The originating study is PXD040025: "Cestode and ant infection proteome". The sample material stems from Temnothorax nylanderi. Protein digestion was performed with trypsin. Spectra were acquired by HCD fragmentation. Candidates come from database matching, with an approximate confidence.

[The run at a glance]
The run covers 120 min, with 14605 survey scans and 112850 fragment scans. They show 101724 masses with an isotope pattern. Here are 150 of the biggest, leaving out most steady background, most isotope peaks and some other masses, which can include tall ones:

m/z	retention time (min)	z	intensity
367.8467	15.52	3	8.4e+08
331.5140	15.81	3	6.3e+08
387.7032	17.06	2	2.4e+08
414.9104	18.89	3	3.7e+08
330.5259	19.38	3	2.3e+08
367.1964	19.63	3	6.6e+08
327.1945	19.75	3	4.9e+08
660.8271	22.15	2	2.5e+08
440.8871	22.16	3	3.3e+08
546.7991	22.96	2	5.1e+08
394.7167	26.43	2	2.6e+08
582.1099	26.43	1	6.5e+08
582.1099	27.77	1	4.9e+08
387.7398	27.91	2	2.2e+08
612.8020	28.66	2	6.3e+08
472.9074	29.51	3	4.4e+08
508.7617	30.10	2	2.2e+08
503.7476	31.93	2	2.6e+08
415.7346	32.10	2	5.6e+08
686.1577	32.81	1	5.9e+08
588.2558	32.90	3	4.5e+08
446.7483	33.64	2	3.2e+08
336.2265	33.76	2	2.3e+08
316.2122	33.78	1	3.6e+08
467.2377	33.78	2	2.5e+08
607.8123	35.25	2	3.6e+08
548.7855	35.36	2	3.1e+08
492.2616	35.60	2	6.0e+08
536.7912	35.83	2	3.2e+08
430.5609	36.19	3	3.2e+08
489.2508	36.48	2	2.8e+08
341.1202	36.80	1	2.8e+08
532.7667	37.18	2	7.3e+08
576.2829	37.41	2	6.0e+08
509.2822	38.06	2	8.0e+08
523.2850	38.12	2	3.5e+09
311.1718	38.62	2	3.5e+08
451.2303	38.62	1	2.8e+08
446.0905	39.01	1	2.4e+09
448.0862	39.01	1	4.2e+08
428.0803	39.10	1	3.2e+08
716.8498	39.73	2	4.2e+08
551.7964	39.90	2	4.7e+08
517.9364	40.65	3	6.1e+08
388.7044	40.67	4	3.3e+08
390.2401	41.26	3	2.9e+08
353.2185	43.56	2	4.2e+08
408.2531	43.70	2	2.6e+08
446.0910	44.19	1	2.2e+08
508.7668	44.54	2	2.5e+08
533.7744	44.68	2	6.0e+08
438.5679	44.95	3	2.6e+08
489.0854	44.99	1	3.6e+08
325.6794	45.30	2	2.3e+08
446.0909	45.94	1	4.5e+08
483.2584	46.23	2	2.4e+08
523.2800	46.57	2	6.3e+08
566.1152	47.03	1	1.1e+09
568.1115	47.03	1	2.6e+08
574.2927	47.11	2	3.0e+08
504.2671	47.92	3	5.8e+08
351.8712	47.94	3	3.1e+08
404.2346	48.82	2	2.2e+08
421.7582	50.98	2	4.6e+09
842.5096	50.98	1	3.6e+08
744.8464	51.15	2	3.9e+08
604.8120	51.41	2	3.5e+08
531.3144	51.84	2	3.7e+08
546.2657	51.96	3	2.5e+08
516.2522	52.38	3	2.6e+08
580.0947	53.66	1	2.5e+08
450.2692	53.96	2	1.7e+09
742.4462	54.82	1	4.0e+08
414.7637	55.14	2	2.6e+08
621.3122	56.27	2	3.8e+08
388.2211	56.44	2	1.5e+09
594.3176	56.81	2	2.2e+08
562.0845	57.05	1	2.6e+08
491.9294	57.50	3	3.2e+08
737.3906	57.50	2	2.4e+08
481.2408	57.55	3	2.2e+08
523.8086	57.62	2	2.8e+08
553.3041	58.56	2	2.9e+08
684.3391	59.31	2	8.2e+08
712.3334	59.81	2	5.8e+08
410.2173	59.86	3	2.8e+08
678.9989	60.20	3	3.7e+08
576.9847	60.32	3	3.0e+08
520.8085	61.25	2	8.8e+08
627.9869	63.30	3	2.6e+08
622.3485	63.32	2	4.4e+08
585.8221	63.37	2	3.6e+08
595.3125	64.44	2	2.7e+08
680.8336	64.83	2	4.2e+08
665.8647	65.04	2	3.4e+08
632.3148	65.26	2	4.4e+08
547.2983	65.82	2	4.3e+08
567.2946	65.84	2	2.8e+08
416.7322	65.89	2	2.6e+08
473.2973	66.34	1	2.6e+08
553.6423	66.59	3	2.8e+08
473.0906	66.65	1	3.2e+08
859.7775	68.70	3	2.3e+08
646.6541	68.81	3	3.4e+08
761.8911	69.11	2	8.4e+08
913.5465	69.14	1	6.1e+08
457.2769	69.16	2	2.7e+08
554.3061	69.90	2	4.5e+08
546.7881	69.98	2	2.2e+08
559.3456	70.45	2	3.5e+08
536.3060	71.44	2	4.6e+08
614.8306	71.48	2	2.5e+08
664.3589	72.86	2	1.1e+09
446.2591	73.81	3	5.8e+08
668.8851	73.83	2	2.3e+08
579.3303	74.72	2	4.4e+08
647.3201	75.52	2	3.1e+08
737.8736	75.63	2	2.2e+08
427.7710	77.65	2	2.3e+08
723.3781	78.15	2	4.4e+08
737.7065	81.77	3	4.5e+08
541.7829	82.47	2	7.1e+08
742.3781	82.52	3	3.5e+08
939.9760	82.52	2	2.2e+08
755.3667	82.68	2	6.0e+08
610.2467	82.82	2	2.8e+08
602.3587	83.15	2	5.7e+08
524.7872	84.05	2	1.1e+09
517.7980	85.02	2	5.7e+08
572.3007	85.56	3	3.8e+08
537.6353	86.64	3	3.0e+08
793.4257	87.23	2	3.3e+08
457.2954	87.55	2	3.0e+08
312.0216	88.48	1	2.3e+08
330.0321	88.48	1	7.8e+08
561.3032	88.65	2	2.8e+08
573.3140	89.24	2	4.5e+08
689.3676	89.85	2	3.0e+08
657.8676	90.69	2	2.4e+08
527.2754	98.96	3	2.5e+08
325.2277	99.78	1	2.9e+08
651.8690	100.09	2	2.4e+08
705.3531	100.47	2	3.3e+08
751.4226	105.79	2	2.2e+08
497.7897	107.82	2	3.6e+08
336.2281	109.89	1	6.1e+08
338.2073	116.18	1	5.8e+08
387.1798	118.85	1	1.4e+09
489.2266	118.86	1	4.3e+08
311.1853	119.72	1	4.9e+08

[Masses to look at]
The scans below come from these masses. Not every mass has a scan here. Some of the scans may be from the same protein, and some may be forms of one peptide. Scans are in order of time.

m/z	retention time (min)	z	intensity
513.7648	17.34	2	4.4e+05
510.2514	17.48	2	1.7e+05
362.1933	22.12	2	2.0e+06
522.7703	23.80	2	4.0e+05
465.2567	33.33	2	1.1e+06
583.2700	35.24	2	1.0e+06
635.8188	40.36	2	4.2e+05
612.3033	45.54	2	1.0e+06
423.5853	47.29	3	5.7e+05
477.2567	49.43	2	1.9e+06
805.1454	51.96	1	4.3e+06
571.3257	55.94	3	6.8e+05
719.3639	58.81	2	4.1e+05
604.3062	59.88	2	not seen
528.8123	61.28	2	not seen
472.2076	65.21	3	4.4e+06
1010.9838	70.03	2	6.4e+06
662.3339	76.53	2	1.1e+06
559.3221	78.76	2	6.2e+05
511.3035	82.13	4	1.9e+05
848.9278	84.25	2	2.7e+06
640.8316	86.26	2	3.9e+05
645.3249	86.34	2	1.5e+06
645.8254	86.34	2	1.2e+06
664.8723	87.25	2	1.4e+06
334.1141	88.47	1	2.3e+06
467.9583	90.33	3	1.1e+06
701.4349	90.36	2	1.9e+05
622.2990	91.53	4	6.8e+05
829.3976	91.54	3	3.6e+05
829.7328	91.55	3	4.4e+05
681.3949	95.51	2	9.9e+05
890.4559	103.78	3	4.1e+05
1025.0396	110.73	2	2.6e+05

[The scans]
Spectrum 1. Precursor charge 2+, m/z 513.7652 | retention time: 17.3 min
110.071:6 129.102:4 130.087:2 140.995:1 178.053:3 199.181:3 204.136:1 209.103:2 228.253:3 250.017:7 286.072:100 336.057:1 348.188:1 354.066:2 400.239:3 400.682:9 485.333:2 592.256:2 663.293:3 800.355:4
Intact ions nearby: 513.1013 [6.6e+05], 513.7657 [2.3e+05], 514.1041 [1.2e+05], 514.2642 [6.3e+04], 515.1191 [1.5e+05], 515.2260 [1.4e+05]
Fragment assignments: 204.136: y2 | 348.188: y4 | 592.256: y6 | 663.293: y7 | 800.355: y8 | 400.682: y8++ | 129.102: y1-H2O | 130.087: y1-NH3 | 199.181: a2 | 110.071: immonium H
Best match: LIHAEDGSGK
Confidence: 60%
Other contenders: IIHAEDGSGK - 35%
The sequence fits with Ile and with Leu.

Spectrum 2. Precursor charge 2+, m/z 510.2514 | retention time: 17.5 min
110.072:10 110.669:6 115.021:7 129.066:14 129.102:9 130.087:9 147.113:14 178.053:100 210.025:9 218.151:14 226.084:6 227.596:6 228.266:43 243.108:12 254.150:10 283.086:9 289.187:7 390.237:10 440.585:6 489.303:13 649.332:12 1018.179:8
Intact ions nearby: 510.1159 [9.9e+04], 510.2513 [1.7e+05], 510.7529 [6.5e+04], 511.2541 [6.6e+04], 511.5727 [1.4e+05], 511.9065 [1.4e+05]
Fragment assignments: 147.113: y1 | 218.151: y2 | 289.187: y3 | 390.237: y4 | 489.303: y5 | 649.332: y6 | 129.066: b2 | 243.108: b3 | 129.102: y1-H2O | 130.087: y1-NH3 | 226.084: b3-NH3
Best match: GANQC[+57.0215]VTAAK
Confidence: 99%
Other contenders: none

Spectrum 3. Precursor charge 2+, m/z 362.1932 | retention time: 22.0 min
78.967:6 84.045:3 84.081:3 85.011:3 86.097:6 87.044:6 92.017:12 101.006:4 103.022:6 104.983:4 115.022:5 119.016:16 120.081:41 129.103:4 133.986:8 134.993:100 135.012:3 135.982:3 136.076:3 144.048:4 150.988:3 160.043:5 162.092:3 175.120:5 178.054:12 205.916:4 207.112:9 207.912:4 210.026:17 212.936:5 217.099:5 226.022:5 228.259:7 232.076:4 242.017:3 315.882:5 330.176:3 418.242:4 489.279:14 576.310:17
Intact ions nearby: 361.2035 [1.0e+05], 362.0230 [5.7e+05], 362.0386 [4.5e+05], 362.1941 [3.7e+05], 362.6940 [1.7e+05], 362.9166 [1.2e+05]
Fragment assignments: 175.120: y1 | 418.242: y4 | 489.279: y5 | 576.310: y6 | 330.176: y3-NH3 | 217.099: b2-H2O | 207.112: a2 | 120.081: immonium F
Best match: FSAATAR
Confidence: 98%
Other contenders: none

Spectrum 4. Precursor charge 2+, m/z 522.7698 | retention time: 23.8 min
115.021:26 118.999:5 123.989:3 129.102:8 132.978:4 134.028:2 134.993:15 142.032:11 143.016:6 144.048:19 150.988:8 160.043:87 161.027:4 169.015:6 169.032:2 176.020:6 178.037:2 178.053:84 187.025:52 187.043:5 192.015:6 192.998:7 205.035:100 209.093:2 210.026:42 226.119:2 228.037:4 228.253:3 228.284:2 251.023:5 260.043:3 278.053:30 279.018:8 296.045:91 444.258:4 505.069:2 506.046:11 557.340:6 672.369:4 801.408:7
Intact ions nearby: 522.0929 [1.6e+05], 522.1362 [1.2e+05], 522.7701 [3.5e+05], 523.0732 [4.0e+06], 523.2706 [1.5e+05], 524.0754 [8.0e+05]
Fragment assignments: 444.258: y4 | 557.340: y5 | 672.369: y6 | 801.408: y7 | 226.119: b2-H2O
Best match: DKEDLPATR
Confidence: 85%
Other contenders: none

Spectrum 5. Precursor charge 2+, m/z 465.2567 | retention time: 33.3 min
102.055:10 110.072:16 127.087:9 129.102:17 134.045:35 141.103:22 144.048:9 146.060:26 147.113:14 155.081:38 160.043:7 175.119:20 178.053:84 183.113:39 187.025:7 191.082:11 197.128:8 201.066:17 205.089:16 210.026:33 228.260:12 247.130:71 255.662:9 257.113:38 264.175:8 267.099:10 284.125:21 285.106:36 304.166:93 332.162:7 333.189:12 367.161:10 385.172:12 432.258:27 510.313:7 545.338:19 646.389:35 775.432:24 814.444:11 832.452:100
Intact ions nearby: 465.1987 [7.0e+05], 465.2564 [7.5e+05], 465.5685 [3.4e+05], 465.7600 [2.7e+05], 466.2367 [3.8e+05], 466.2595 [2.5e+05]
Fragment assignments: 175.119: y1 | 333.189: y3 | 432.258: y4 | 545.338: y5 | 646.389: y6 | 775.432: y7 | 832.452: y8 | 155.081: b2 | 284.125: b3 | 385.172: b4 | 814.444: y8-H2O | 367.161: b4-H2O | 127.087: a2 | 102.055: immonium E
Best match: PGETIVGTR
Confidence: 99%
Other contenders: none

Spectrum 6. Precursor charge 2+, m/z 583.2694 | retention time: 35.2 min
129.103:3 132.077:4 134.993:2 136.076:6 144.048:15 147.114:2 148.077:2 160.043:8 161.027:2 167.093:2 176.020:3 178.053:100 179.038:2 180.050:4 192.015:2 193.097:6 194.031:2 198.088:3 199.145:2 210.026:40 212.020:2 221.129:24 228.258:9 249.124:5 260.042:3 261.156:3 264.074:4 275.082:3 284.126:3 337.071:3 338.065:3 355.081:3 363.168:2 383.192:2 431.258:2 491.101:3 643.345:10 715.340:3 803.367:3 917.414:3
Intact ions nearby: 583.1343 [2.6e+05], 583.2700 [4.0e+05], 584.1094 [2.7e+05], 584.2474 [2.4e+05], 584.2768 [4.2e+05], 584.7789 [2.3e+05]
Fragment assignments: 147.114: y1 | 261.156: y2 | 431.258: y4 | 643.345: y6 | 803.367: y7 | 917.414: y8 | 249.124: b2 | 363.168: b3 | 129.103: y1-H2O | 221.129: a2
Best match: TFNC[+57.0215]PDAVNK
Confidence: 99%
Other contenders: none

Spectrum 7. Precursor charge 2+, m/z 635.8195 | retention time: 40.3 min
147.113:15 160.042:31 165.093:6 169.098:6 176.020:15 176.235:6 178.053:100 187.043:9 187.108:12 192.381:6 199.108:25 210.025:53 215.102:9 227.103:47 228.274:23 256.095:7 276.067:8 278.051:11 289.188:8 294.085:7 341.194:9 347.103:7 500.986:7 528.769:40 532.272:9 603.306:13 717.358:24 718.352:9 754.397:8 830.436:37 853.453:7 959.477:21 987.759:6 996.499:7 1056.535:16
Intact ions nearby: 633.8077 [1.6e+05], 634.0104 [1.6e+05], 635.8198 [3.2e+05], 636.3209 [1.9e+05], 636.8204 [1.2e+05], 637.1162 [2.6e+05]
Fragment assignments: 147.113: y1 | 289.188: y3 | 532.272: y5 | 603.306: y6 | 717.358: y7 | 830.436: y8 | 959.477: y9 | 1056.535: y10 | 528.769: y10++ | 215.102: b2 | 187.108: a2
Best match: VDPELNAENAAK
Confidence: 99%
Other contenders: none

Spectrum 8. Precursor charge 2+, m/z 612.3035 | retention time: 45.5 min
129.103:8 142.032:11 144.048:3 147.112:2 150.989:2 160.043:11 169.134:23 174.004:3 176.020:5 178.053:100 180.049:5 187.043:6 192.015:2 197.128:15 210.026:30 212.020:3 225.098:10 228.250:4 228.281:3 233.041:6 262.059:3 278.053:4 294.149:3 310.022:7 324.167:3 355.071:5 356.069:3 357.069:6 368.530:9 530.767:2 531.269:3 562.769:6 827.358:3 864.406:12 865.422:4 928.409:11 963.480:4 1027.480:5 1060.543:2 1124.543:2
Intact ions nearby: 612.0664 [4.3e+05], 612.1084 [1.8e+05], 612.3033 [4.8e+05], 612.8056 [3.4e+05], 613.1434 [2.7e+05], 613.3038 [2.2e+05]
Fragment assignments: 147.112: y1 | 294.149: y2 | 827.358: y6 | 928.409: y7 | 1027.480: y8 | 1124.543: y9 | 562.769: y9++ | 197.128: b2 | 129.103: y1-H2O | 864.406: y7-CH4SO | 963.480: y8-CH4SO | 530.767: y9-CH4SO++ | 169.134: a2 | 531.269: y9-CH4SO++ isotope
Best match: VPVTEEQFM[+15.9949]K
Confidence: 99%
Other contenders: none

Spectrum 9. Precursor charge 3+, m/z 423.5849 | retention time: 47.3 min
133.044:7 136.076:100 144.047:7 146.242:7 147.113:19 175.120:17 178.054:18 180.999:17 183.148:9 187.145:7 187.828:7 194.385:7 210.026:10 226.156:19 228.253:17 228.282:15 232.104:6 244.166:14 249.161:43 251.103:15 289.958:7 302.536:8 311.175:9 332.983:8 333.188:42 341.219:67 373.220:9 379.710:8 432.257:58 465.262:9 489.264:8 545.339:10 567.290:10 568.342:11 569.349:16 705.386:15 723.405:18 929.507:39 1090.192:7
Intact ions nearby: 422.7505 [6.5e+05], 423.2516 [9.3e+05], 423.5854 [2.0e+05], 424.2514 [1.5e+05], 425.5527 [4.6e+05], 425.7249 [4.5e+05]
Fragment assignments: 175.120: y1 | 333.188: y3 | 432.257: y4 | 545.339: y5 | 929.507: y9 | 465.262: y9++ | 723.405: b7 | 379.710: y7-NH3++ | 183.148: a2
Best match: LPKPGETIVGTR with an M+1 precursor
Confidence: 90%
Other contenders: none

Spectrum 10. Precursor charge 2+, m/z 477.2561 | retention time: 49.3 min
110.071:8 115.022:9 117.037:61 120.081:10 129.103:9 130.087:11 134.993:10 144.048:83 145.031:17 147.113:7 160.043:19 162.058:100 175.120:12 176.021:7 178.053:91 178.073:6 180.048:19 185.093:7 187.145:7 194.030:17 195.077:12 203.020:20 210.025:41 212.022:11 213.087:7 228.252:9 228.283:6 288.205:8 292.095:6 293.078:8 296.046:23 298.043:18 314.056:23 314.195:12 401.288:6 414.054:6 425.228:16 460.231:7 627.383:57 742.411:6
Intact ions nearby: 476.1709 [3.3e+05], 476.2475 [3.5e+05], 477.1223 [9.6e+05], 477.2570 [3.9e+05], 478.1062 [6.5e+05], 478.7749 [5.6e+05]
Fragment assignments: 175.120: y1 | 288.205: y2 | 401.288: y3 | 627.383: y5 | 314.195: y5++ | 742.411: y6 | 195.077: b2-NH3
Best match: NPDPEILR
Confidence: 90%
Other contenders: none

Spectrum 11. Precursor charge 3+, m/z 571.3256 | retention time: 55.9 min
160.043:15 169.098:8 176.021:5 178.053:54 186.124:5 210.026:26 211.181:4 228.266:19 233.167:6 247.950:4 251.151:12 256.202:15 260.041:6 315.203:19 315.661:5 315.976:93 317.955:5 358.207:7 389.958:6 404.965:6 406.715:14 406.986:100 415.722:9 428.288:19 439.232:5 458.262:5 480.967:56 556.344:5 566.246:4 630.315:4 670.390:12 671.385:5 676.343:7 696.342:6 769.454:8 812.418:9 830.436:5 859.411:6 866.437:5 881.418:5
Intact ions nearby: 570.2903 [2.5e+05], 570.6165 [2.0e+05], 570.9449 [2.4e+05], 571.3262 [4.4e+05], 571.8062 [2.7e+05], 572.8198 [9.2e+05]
Fragment assignments: 428.288: y4 | 556.344: y6 | 670.390: y7 | 769.454: y8 | 251.151: b2 | 630.315: b6 | 315.661: b6++ | 830.436: b8 | 415.722: b8++ | 812.418: b8-H2O | 406.715: b8-H2O++
Best match: LHQGHGLSIVNGAPALK
Confidence: 90%
Other contenders: none

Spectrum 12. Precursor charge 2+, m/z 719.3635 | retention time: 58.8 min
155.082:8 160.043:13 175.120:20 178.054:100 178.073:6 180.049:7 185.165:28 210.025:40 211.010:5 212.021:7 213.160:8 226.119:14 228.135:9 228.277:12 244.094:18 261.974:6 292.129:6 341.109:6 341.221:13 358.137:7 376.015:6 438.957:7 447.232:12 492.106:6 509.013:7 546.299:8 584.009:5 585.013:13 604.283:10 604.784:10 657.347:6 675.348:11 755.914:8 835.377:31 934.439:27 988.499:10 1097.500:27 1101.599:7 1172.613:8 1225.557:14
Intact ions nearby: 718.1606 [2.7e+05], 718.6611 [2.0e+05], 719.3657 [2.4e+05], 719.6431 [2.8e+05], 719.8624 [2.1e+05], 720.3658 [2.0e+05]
Fragment assignments: 175.120: y1 | 447.232: y4 | 546.299: y5 | 675.348: y6 | 835.377: y7 | 934.439: y8 | 1097.500: y9 | 1225.557: y10 | 213.160: b2 | 341.221: b3 | 604.283: y10-H2O++ | 185.165: a2 | 604.784: y10-H2O++ isotope
Best match: IVQYVC[+57.0215]EVASNR
Confidence: 99%
Other contenders: none

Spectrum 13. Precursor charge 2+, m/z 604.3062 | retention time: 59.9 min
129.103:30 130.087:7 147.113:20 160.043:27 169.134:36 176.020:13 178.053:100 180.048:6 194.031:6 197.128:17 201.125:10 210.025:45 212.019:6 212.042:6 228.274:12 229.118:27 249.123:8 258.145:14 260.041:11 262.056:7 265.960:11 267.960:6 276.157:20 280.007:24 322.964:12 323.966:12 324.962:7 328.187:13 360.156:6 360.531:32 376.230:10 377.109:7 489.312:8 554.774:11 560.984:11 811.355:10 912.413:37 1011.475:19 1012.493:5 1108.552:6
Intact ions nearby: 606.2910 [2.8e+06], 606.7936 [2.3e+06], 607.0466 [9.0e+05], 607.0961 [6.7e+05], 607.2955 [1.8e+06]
Compared with scan 8, this peptide measures about 15.99 Da lighter. Shared peaks include scan 8's b2 and y1. Shifted by that mass, divided by the ion's charge: that scan's y6 to 811.355, y7 to 912.413, y8 to 1011.475, y9 to 1108.552, y9++ to 554.774.
Fragment assignments: 147.113: y1 | 811.355: y6 | 912.413: y7 | 1011.475: y8 | 1108.552: y9 | 554.774: y9++ | 197.128: b2 | 129.103: y1-H2O | 130.087: y1-NH3 | 169.134: a2
Best match: VPVTEEQFMK
Confidence: 99%
Other contenders: none

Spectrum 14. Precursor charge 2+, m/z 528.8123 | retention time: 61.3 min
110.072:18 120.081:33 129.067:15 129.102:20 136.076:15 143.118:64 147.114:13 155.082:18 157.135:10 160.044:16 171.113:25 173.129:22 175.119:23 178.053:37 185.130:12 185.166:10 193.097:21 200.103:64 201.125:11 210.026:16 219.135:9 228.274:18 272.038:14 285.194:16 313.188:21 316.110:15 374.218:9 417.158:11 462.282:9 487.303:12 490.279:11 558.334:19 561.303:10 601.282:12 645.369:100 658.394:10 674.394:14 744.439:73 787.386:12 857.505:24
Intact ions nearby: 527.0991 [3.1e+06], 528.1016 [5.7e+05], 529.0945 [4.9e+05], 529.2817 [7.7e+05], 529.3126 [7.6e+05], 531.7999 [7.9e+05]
Fragment assignments: 175.119: y1 | 374.218: y3 | 487.303: y4 | 558.334: y5 | 645.369: y6 | 744.439: y7 | 129.067: b2 | 200.103: b3 | 313.188: b4 | 285.194: a4 | 157.135: int. AL-CO | 185.130: int. AL
Best match: GAALVSAIAQR
Confidence: 99%
Other contenders: none

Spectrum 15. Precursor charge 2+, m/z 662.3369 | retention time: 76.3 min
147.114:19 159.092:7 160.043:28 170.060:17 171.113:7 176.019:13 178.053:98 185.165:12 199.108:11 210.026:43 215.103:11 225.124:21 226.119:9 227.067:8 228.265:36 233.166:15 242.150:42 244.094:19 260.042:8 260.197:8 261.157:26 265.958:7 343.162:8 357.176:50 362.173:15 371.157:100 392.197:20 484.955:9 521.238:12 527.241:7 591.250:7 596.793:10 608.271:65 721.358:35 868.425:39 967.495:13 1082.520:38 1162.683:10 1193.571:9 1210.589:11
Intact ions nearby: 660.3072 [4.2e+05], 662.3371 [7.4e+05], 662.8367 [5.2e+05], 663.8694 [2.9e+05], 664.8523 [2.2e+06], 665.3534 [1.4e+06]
Fragment assignments: 147.114: y1 | 261.157: y2 | 392.197: y3 | 521.238: y4 | 608.271: y5 | 721.358: y6 | 868.425: y7 | 967.495: y8 | 1082.520: y9 | 1210.589: y10 | 242.150: b2 | 357.176: b3 | 591.250: y5-NH3 | 1193.571: y10-NH3 | 596.793: y10-H2O++ | 225.124: b2-NH3 | 215.103: int. DV | 244.094: int. QD | 343.162: int. QDV | 362.173: int. DVF
Best match: IQDVFISEMNK
Confidence: 99%
Other contenders: none

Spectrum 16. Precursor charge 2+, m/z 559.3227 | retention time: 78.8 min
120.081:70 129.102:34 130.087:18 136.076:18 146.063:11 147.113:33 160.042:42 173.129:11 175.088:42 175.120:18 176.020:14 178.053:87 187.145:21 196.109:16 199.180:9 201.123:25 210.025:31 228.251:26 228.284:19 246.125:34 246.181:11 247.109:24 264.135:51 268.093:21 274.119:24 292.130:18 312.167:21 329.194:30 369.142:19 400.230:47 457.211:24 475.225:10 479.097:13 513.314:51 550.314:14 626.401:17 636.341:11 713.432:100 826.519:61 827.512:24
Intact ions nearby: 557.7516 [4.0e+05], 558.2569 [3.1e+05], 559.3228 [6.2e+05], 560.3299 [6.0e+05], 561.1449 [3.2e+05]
Fragment assignments: 175.120: y1 | 329.194: y3 | 400.230: y4 | 513.314: y5 | 626.401: y6 | 713.432: y7 | 826.519: y8 | 292.130: b2 | 312.167: y3-NH3 | 274.119: b2-H2O | 475.225: b4-NH3 | 264.135: a2 | 550.314: prec-H2O++ | 173.129: int. IS-CO | 201.123: int. IS | 136.076: immonium Y
Best match: QYISLLAPGR
Confidence: 99%
Other contenders: none

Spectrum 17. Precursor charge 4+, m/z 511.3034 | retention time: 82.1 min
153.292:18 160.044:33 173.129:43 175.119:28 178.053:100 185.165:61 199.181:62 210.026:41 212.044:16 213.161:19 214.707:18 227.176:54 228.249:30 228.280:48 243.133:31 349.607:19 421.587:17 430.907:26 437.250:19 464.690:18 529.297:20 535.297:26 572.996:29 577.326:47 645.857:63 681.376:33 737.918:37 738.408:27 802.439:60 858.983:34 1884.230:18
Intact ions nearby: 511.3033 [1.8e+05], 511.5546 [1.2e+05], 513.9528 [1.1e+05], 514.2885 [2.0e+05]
Fragment assignments: 175.119: y1 | 577.326: y10++ | 645.857: y11++ | 430.907: y11+++ | 681.376: y12++ | 737.918: y13++ | 802.439: y14++ | 535.297: y14+++ | 858.983: y15++ | 572.996: y15+++ | 213.161: b2 | 185.165: a2 | 199.181: int. LL-CO | 227.176: int. LL | 243.133: int. LE
Best match: VLLLELAHGAPIRQEVQR
Confidence: 90%
Other contenders: none

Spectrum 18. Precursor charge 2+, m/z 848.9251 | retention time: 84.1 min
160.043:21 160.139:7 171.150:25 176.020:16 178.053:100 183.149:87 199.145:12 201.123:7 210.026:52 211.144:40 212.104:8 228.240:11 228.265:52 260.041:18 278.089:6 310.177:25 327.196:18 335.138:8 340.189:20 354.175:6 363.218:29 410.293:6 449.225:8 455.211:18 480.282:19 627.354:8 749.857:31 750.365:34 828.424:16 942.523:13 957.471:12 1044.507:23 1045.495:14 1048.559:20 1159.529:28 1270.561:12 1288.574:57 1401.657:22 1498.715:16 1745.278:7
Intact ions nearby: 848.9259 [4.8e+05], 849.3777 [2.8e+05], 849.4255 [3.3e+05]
Fragment assignments: 310.177: y2 | 480.282: y4 | 627.354: y5 | 828.424: y7 | 957.471: y8 | 1044.507: y9 | 1159.529: y10 | 1288.574: y11 | 1401.657: y12 | 1498.715: y13 | 749.857: y13++ | 199.145: b2 | 1270.561: y11-H2O | 171.150: a2 | 340.189: int. PLE | 750.365: y13++ isotope
Best match: VVPLEDSESNFGLYK
Confidence: 99%
Other contenders: none

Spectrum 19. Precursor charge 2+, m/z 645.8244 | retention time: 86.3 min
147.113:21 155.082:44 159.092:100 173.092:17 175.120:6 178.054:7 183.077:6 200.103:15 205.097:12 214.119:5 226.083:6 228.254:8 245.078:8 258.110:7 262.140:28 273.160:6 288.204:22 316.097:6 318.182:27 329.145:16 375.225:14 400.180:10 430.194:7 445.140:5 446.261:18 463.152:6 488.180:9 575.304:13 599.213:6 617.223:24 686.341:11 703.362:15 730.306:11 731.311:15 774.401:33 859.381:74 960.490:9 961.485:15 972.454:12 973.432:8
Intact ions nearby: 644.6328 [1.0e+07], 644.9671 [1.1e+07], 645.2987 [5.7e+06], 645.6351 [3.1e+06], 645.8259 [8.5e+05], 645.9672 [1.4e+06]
Fragment assignments: 175.120: y1 | 288.204: y2 | 859.381: y7 | 430.194: y7++ | 205.097: b2 | 318.182: b3
Best match: FGIIPDEDDIR with an M+1 precursor
Confidence: 99%
Other contenders: none

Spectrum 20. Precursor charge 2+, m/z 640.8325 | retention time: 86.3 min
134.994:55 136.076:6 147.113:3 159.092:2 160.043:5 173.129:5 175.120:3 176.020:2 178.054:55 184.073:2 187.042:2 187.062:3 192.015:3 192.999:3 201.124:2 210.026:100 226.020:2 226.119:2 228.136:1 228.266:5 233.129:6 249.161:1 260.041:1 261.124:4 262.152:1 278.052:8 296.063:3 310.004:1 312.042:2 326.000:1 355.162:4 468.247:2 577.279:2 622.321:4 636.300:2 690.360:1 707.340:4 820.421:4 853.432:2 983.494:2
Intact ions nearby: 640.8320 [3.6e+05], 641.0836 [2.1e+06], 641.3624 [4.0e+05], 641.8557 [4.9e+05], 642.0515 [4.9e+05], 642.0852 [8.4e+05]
Fragment assignments: 147.113: y1 | 636.300: y5 | 707.340: y6 | 820.421: y7 | 201.124: b2 | 173.129: a2 | 136.076: immonium Y | 159.092: immonium W
Best match: SLPYIATDWSK
Confidence: 90%
Other contenders: none

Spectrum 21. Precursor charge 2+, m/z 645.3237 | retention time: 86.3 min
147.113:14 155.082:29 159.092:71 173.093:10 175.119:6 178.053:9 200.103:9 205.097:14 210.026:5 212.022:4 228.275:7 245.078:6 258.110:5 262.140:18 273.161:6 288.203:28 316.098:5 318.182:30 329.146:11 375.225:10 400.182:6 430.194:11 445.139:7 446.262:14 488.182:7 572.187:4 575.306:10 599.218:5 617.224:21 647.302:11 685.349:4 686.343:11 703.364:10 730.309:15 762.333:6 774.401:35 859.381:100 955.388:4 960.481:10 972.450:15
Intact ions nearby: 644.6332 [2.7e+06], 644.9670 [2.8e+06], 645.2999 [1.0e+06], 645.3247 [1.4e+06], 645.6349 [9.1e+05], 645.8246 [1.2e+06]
Fragment assignments: 175.119: y1 | 288.203: y2 | 647.302: y5 | 762.333: y6 | 859.381: y7 | 430.194: y7++ | 205.097: b2 | 318.182: b3 | 572.187: int. PDEDD
Best match: FGIIPDEDDIR
Confidence: 99%
Other contenders: none

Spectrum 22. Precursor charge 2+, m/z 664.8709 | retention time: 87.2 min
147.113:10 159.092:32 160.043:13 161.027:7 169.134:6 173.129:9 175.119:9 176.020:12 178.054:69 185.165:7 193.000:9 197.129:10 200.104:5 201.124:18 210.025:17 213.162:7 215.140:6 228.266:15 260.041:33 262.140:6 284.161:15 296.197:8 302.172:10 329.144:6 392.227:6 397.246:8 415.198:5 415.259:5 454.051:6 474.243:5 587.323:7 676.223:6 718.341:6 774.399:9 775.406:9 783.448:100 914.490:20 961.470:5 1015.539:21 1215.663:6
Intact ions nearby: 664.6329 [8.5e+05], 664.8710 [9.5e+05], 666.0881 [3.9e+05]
Fragment assignments: 175.119: y1 | 474.243: y4 | 587.323: y5 | 783.448: y7 | 392.227: y7++ | 914.490: y8 | 1015.539: y9 | 1215.663: y11 | 201.124: b2 | 415.259: b4 | 296.197: b3-H2O | 397.246: b4-H2O | 173.129: a2 | 284.161: int. SLT-H2O | 302.172: int. SLT
Best match: ISLTMPVINNAR
Confidence: 99%
Other contenders: none

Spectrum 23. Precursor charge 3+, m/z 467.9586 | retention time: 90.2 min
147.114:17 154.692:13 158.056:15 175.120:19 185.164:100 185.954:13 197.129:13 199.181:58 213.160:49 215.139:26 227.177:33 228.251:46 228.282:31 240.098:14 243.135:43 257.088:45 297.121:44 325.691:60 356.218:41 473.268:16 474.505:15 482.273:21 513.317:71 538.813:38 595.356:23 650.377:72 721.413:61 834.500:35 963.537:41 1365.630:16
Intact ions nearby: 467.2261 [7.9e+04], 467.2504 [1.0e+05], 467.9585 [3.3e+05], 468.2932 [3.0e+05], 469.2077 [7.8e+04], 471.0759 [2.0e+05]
Compared with scan 17, the neutral mass is about 640.33 Da lighter. Recurring here: scan 17's b2 and y1. Moved by the same mass, divided by the ion's charge: that scan's y11++ to 325.691 (y6++ here), y14++ to 482.273 (y9++ here), y15++ to 538.813 (y10++ here).
Fragment assignments: 175.120: y1 | 513.317: y5 | 650.377: y6 | 325.691: y6++ | 721.413: y7 | 834.500: y8 | 963.537: y9 | 482.273: y9++ | 538.813: y10++ | 595.356: y11++ | 213.160: b2 | 473.268: y9-H2O++ | 185.164: a2 | 199.181: int. LL-CO | 215.139: int. LE-CO | 227.177: int. LL | 243.135: int. LE | 356.218: int. LLE
Best match: VLLLELAHGAPIR
Confidence: 99%
Other contenders: none

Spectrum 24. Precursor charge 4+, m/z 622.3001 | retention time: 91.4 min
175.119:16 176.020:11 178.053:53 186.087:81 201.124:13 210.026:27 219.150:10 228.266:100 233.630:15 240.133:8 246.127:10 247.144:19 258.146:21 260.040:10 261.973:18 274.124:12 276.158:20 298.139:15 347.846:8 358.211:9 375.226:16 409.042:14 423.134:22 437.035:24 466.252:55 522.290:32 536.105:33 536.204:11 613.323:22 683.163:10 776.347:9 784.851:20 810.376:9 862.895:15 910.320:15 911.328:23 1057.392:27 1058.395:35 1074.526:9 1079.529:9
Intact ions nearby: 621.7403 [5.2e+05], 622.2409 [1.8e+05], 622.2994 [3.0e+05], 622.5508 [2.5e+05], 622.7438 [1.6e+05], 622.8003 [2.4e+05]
Fragment assignments: 175.119: y1 | 466.252: y4 | 233.630: y4++ | 613.323: y5 | 1074.526: y9 | 784.851: y14++ | 862.895: y16++ | 423.134: b3 | 776.347: y14-NH3++ | 358.211: int. LFP
Best match: FDC[+57.0215]LLLGVGQDGHTC[+57.0215]SLFPGHR
Confidence: 90%
Other contenders: none

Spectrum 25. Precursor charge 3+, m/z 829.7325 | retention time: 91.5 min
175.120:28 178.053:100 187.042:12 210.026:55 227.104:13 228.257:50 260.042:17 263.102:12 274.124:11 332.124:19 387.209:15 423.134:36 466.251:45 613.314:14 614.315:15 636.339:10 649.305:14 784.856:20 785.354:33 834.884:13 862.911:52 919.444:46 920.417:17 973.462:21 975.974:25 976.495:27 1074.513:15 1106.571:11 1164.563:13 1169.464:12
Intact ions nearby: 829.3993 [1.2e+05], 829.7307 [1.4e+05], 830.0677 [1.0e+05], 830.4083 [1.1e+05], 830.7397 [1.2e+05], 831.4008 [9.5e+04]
Fragment assignments: 175.120: y1 | 466.251: y4 | 613.314: y5 | 973.462: y8 | 1074.513: y9 | 784.856: y14++ | 862.911: y16++ | 919.444: y17++ | 975.974: y18++ | 263.102: b2 | 423.134: b3 | 649.305: b5 | 274.124: int. C[+57.0215]L | 387.209: int. C[+57.0215]LL | 614.315: y5 isotope | 785.354: y14++ isotope
Best match: FDC[+57.0215]LLLGVGQDGHTC[+57.0215]SLFPGHR with an M+1 precursor
Confidence: 99%
Other contenders: none

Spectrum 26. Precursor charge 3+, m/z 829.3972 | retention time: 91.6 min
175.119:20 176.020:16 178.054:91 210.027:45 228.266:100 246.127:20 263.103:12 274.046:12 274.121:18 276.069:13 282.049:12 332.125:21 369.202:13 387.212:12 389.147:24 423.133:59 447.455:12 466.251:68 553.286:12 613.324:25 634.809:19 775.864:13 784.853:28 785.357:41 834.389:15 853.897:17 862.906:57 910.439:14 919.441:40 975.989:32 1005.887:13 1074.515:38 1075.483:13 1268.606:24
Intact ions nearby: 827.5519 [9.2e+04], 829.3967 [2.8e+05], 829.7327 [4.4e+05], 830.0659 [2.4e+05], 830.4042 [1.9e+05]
Same neutral mass as scan 24, in a different charge state and at about the same time. Recurring here: that scan's b3, y1, y4, y5, y9, y14++ and y16++.
Fragment assignments: 175.119: y1 | 369.202: y3 | 466.251: y4 | 613.324: y5 | 1074.515: y9 | 1268.606: y11 | 634.809: y11++ | 784.853: y14++ | 834.389: y15++ | 862.906: y16++ | 919.441: y17++ | 975.989: y18++ | 263.103: b2 | 423.133: b3 | 775.864: y14-H2O++ | 853.897: y16-H2O++ | 910.439: y17-H2O++ | 246.127: int. C[+57.0215]L-CO | 274.121: int. C[+57.0215]L | 389.147: int. DC[+57.0215]L | 785.357: y14++ isotope
Best match: FDC[+57.0215]LLLGVGQDGHTC[+57.0215]SLFPGHR
Confidence: 99%
Other contenders: none

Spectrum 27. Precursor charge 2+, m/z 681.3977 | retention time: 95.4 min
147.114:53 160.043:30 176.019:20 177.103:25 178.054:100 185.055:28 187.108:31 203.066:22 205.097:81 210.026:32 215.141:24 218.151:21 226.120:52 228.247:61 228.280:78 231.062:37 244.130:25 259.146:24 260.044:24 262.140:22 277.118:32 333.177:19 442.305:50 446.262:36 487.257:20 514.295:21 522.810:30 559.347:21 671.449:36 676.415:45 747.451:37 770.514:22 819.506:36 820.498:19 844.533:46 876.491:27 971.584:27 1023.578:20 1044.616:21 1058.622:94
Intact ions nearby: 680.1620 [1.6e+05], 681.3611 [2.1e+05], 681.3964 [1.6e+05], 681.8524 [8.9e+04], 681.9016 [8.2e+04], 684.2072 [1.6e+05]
Fragment assignments: 147.114: y1 | 218.151: y2 | 671.449: y6 | 770.514: y7 | 971.584: y10 | 1058.622: y11 | 205.097: b2 | 177.103: a2 | 226.120: int. GVS-H2O | 244.130: int. GVS
Best match: FGVSGGSVVQLLAK
Confidence: 90%
Other contenders: none

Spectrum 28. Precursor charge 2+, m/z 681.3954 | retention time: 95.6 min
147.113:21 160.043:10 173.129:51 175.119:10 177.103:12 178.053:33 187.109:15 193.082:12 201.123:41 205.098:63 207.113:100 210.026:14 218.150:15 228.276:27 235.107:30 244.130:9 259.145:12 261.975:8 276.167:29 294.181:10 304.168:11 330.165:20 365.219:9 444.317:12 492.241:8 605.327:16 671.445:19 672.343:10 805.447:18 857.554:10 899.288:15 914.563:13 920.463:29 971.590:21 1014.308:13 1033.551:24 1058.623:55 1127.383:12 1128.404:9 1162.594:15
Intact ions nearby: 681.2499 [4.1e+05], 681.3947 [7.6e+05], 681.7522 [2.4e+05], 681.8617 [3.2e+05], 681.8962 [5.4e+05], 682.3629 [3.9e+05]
The same precursor as scan 27 and at about the same time. Shared peaks include that scan's b2, y1, y2, y6, y10 and y11.
Fragment assignments: 147.113: y1 | 218.150: y2 | 444.317: y4 | 671.445: y6 | 857.554: y8 | 914.563: y9 | 971.590: y10 | 1058.623: y11 | 205.098: b2 | 304.168: b3 | 201.123: y2-NH3 | 177.103: a2 | 244.130: int. GVS
Best match: FGVSGGSVVQLLAK
Confidence: 99%
Other contenders: none
Apparently also in the isolation window: SLELDSLLTDTR, 2+, precursor 681.86. Ions: 175.119: y1 | 276.167: y2 | 330.165: b3 | 492.241: y4 | 605.327: y5 | 805.447: y7 | 1033.551: y9 | 1162.594: y10

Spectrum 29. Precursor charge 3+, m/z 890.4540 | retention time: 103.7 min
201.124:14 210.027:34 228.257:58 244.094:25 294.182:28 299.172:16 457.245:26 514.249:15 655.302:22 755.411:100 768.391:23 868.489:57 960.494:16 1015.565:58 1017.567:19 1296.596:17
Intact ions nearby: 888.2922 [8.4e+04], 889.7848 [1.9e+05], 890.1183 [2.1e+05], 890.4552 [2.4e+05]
Fragment assignments: 294.182: y2 | 457.245: y3 | 755.411: y7 | 868.489: y8 | 1015.565: y9 | 201.124: b2 | 768.391: b7 | 514.249: b5-H2O | 244.094: int. AGD | 299.172: int. GGLA
Best match: ISTTEVHPVDTTGAGDAFLGGLAYFK with an M+2 precursor
Confidence: 90%
Other contenders: none

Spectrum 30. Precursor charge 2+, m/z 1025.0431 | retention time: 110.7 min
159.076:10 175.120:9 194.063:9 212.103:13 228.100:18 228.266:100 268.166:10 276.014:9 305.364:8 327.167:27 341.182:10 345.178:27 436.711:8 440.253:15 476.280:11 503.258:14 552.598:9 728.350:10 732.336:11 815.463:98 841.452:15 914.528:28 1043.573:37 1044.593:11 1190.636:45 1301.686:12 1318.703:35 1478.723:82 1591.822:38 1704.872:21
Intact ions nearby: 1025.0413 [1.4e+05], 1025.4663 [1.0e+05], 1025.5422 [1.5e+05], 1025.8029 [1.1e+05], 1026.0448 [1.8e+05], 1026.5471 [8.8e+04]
Fragment assignments: 175.120: y1 | 476.280: y4 | 815.463: y7 | 914.528: y8 | 1043.573: y9 | 1190.636: y10 | 1318.703: y11 | 1478.723: y12 | 1591.822: y13 | 1704.872: y14 | 159.076: b2 | 345.178: b4 | 1301.686: y11-NH3 | 228.100: b3-H2O | 327.167: b4-H2O | 440.253: b5-H2O
Best match: SASVLLC[+57.0215]QFEVPLESTLR
Confidence: 99%
Other contenders: none

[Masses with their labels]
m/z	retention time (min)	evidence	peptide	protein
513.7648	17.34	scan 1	LIHAEDGSGK (I or L uncertain)	Phosphotransferase (A0A4V6RG08)
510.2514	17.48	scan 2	GANQC[+57.0215]VTAAK	Ribokinase (A0A4S2JV57)
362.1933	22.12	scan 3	FSAATAR	Phosphotransferase (A0A4V6RG08)
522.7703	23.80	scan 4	DKEDLPATR	6-phosphogluconolactonase (A0A6J1PR63)
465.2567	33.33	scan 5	PGETIVGTR	Ribokinase (A0A4S2JV57)
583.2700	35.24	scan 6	TFNC[+57.0215]PDAVNK	Phosphotransferase (A0A4V6RG08)
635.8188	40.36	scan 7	VDPELNAENAAK	6-phosphogluconolactonase (A0A6J1PR63)
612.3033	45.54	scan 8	VPVTEEQFM[+15.9949]K	6-phosphogluconolactonase (A0A6J1PR63)
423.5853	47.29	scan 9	LPKPGETIVGTR with an M+1 precursor	Ribokinase (A0A4S2JV57)
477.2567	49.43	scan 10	NPDPEILR	Ribokinase (A0A4S2JV57)
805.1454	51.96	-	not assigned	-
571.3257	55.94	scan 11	LHQGHGLSIVNGAPALK	Ribokinase (A0A4S2JV57)
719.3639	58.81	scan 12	IVQYVC[+57.0215]EVASNR	Phosphotransferase (A0A4V6RG08)
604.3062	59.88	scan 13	VPVTEEQFMK	6-phosphogluconolactonase (A0A6J1PR63)
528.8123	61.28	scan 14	GAALVSAIAQR	Phosphotransferase (A0A4V6RG08)
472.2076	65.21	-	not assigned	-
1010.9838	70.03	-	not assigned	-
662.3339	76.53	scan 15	IQDVFISEMNK	Phosphotransferase (A0A4V6RG08)
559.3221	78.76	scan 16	QYISLLAPGR	Phosphotransferase (A0A4V6RG08)
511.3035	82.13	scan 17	VLLLELAHGAPIRQEVQR	Phosphotransferase (A0A4V6RG08)
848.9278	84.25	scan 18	VVPLEDSESNFGLYK	6-phosphogluconolactonase (A0A6J1PR63)
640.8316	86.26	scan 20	SLPYIATDWSK	6-phosphogluconolactonase (A0A6J1PR63)
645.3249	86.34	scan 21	FGIIPDEDDIR	Phosphotransferase (A0A4V6RG08)
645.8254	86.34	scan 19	FGIIPDEDDIR with an M+1 precursor	Phosphotransferase (A0A4V6RG08)
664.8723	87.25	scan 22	ISLTMPVINNAR	6-phosphogluconolactonase (A0A6J1PR63)
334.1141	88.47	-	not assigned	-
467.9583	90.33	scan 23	VLLLELAHGAPIR	Phosphotransferase (A0A4V6RG08)
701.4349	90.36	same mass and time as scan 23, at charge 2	VLLLELAHGAPIR	Phosphotransferase (A0A4V6RG08)
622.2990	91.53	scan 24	FDC[+57.0215]LLLGVGQDGHTC[+57.0215]SLFPGHR	6-phosphogluconolactonase (A0A6J1PR63)
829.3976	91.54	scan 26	FDC[+57.0215]LLLGVGQDGHTC[+57.0215]SLFPGHR	6-phosphogluconolactonase (A0A6J1PR63)
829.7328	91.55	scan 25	FDC[+57.0215]LLLGVGQDGHTC[+57.0215]SLFPGHR with an M+1 precursor	6-phosphogluconolactonase (A0A6J1PR63)
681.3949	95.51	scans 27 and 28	FGVSGGSVVQLLAK	6-phosphogluconolactonase (A0A6J1PR63)
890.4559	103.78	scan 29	ISTTEVHPVDTTGAGDAFLGGLAYFK with an M+2 precursor	Ribokinase (A0A4S2JV57)
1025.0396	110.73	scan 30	SASVLLC[+57.0215]QFEVPLESTLR	Ribokinase (A0A4S2JV57)

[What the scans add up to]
- Scans 1, 3, 6, 12, 14, 15, 16, 17, 19, 21 and 23: 10 peptides of Phosphotransferase (DBV15_01215, A0A4V6RG08, Temnothorax longispinosus). These scans cover residues 38-44, 46-56, 96-113, 176-185, 367-389, 431-440 and 444-464 of its 470 residues.
- Scans 2, 5, 9, 10, 11, 29 and 30: 7 peptides of Ribokinase (DBV15_09051, A0A4S2JV57, Temnothorax longispinosus). These scans cover residues 38-49, 58-67, 148-165, 169-193 and 256-281 of its 325 residues.
- Scans 4, 7, 8, 13, 18, 20, 22, 24, 25, 26, 27 and 28: 8 peptides of 6-phosphogluconolactonase (LOC112454532, A0A6J1PR63, Temnothorax curvispinosus). These scans cover residues 38-62, 72-86, 93-114, 132-153, 176-187 and 208-216 of its 239 residues.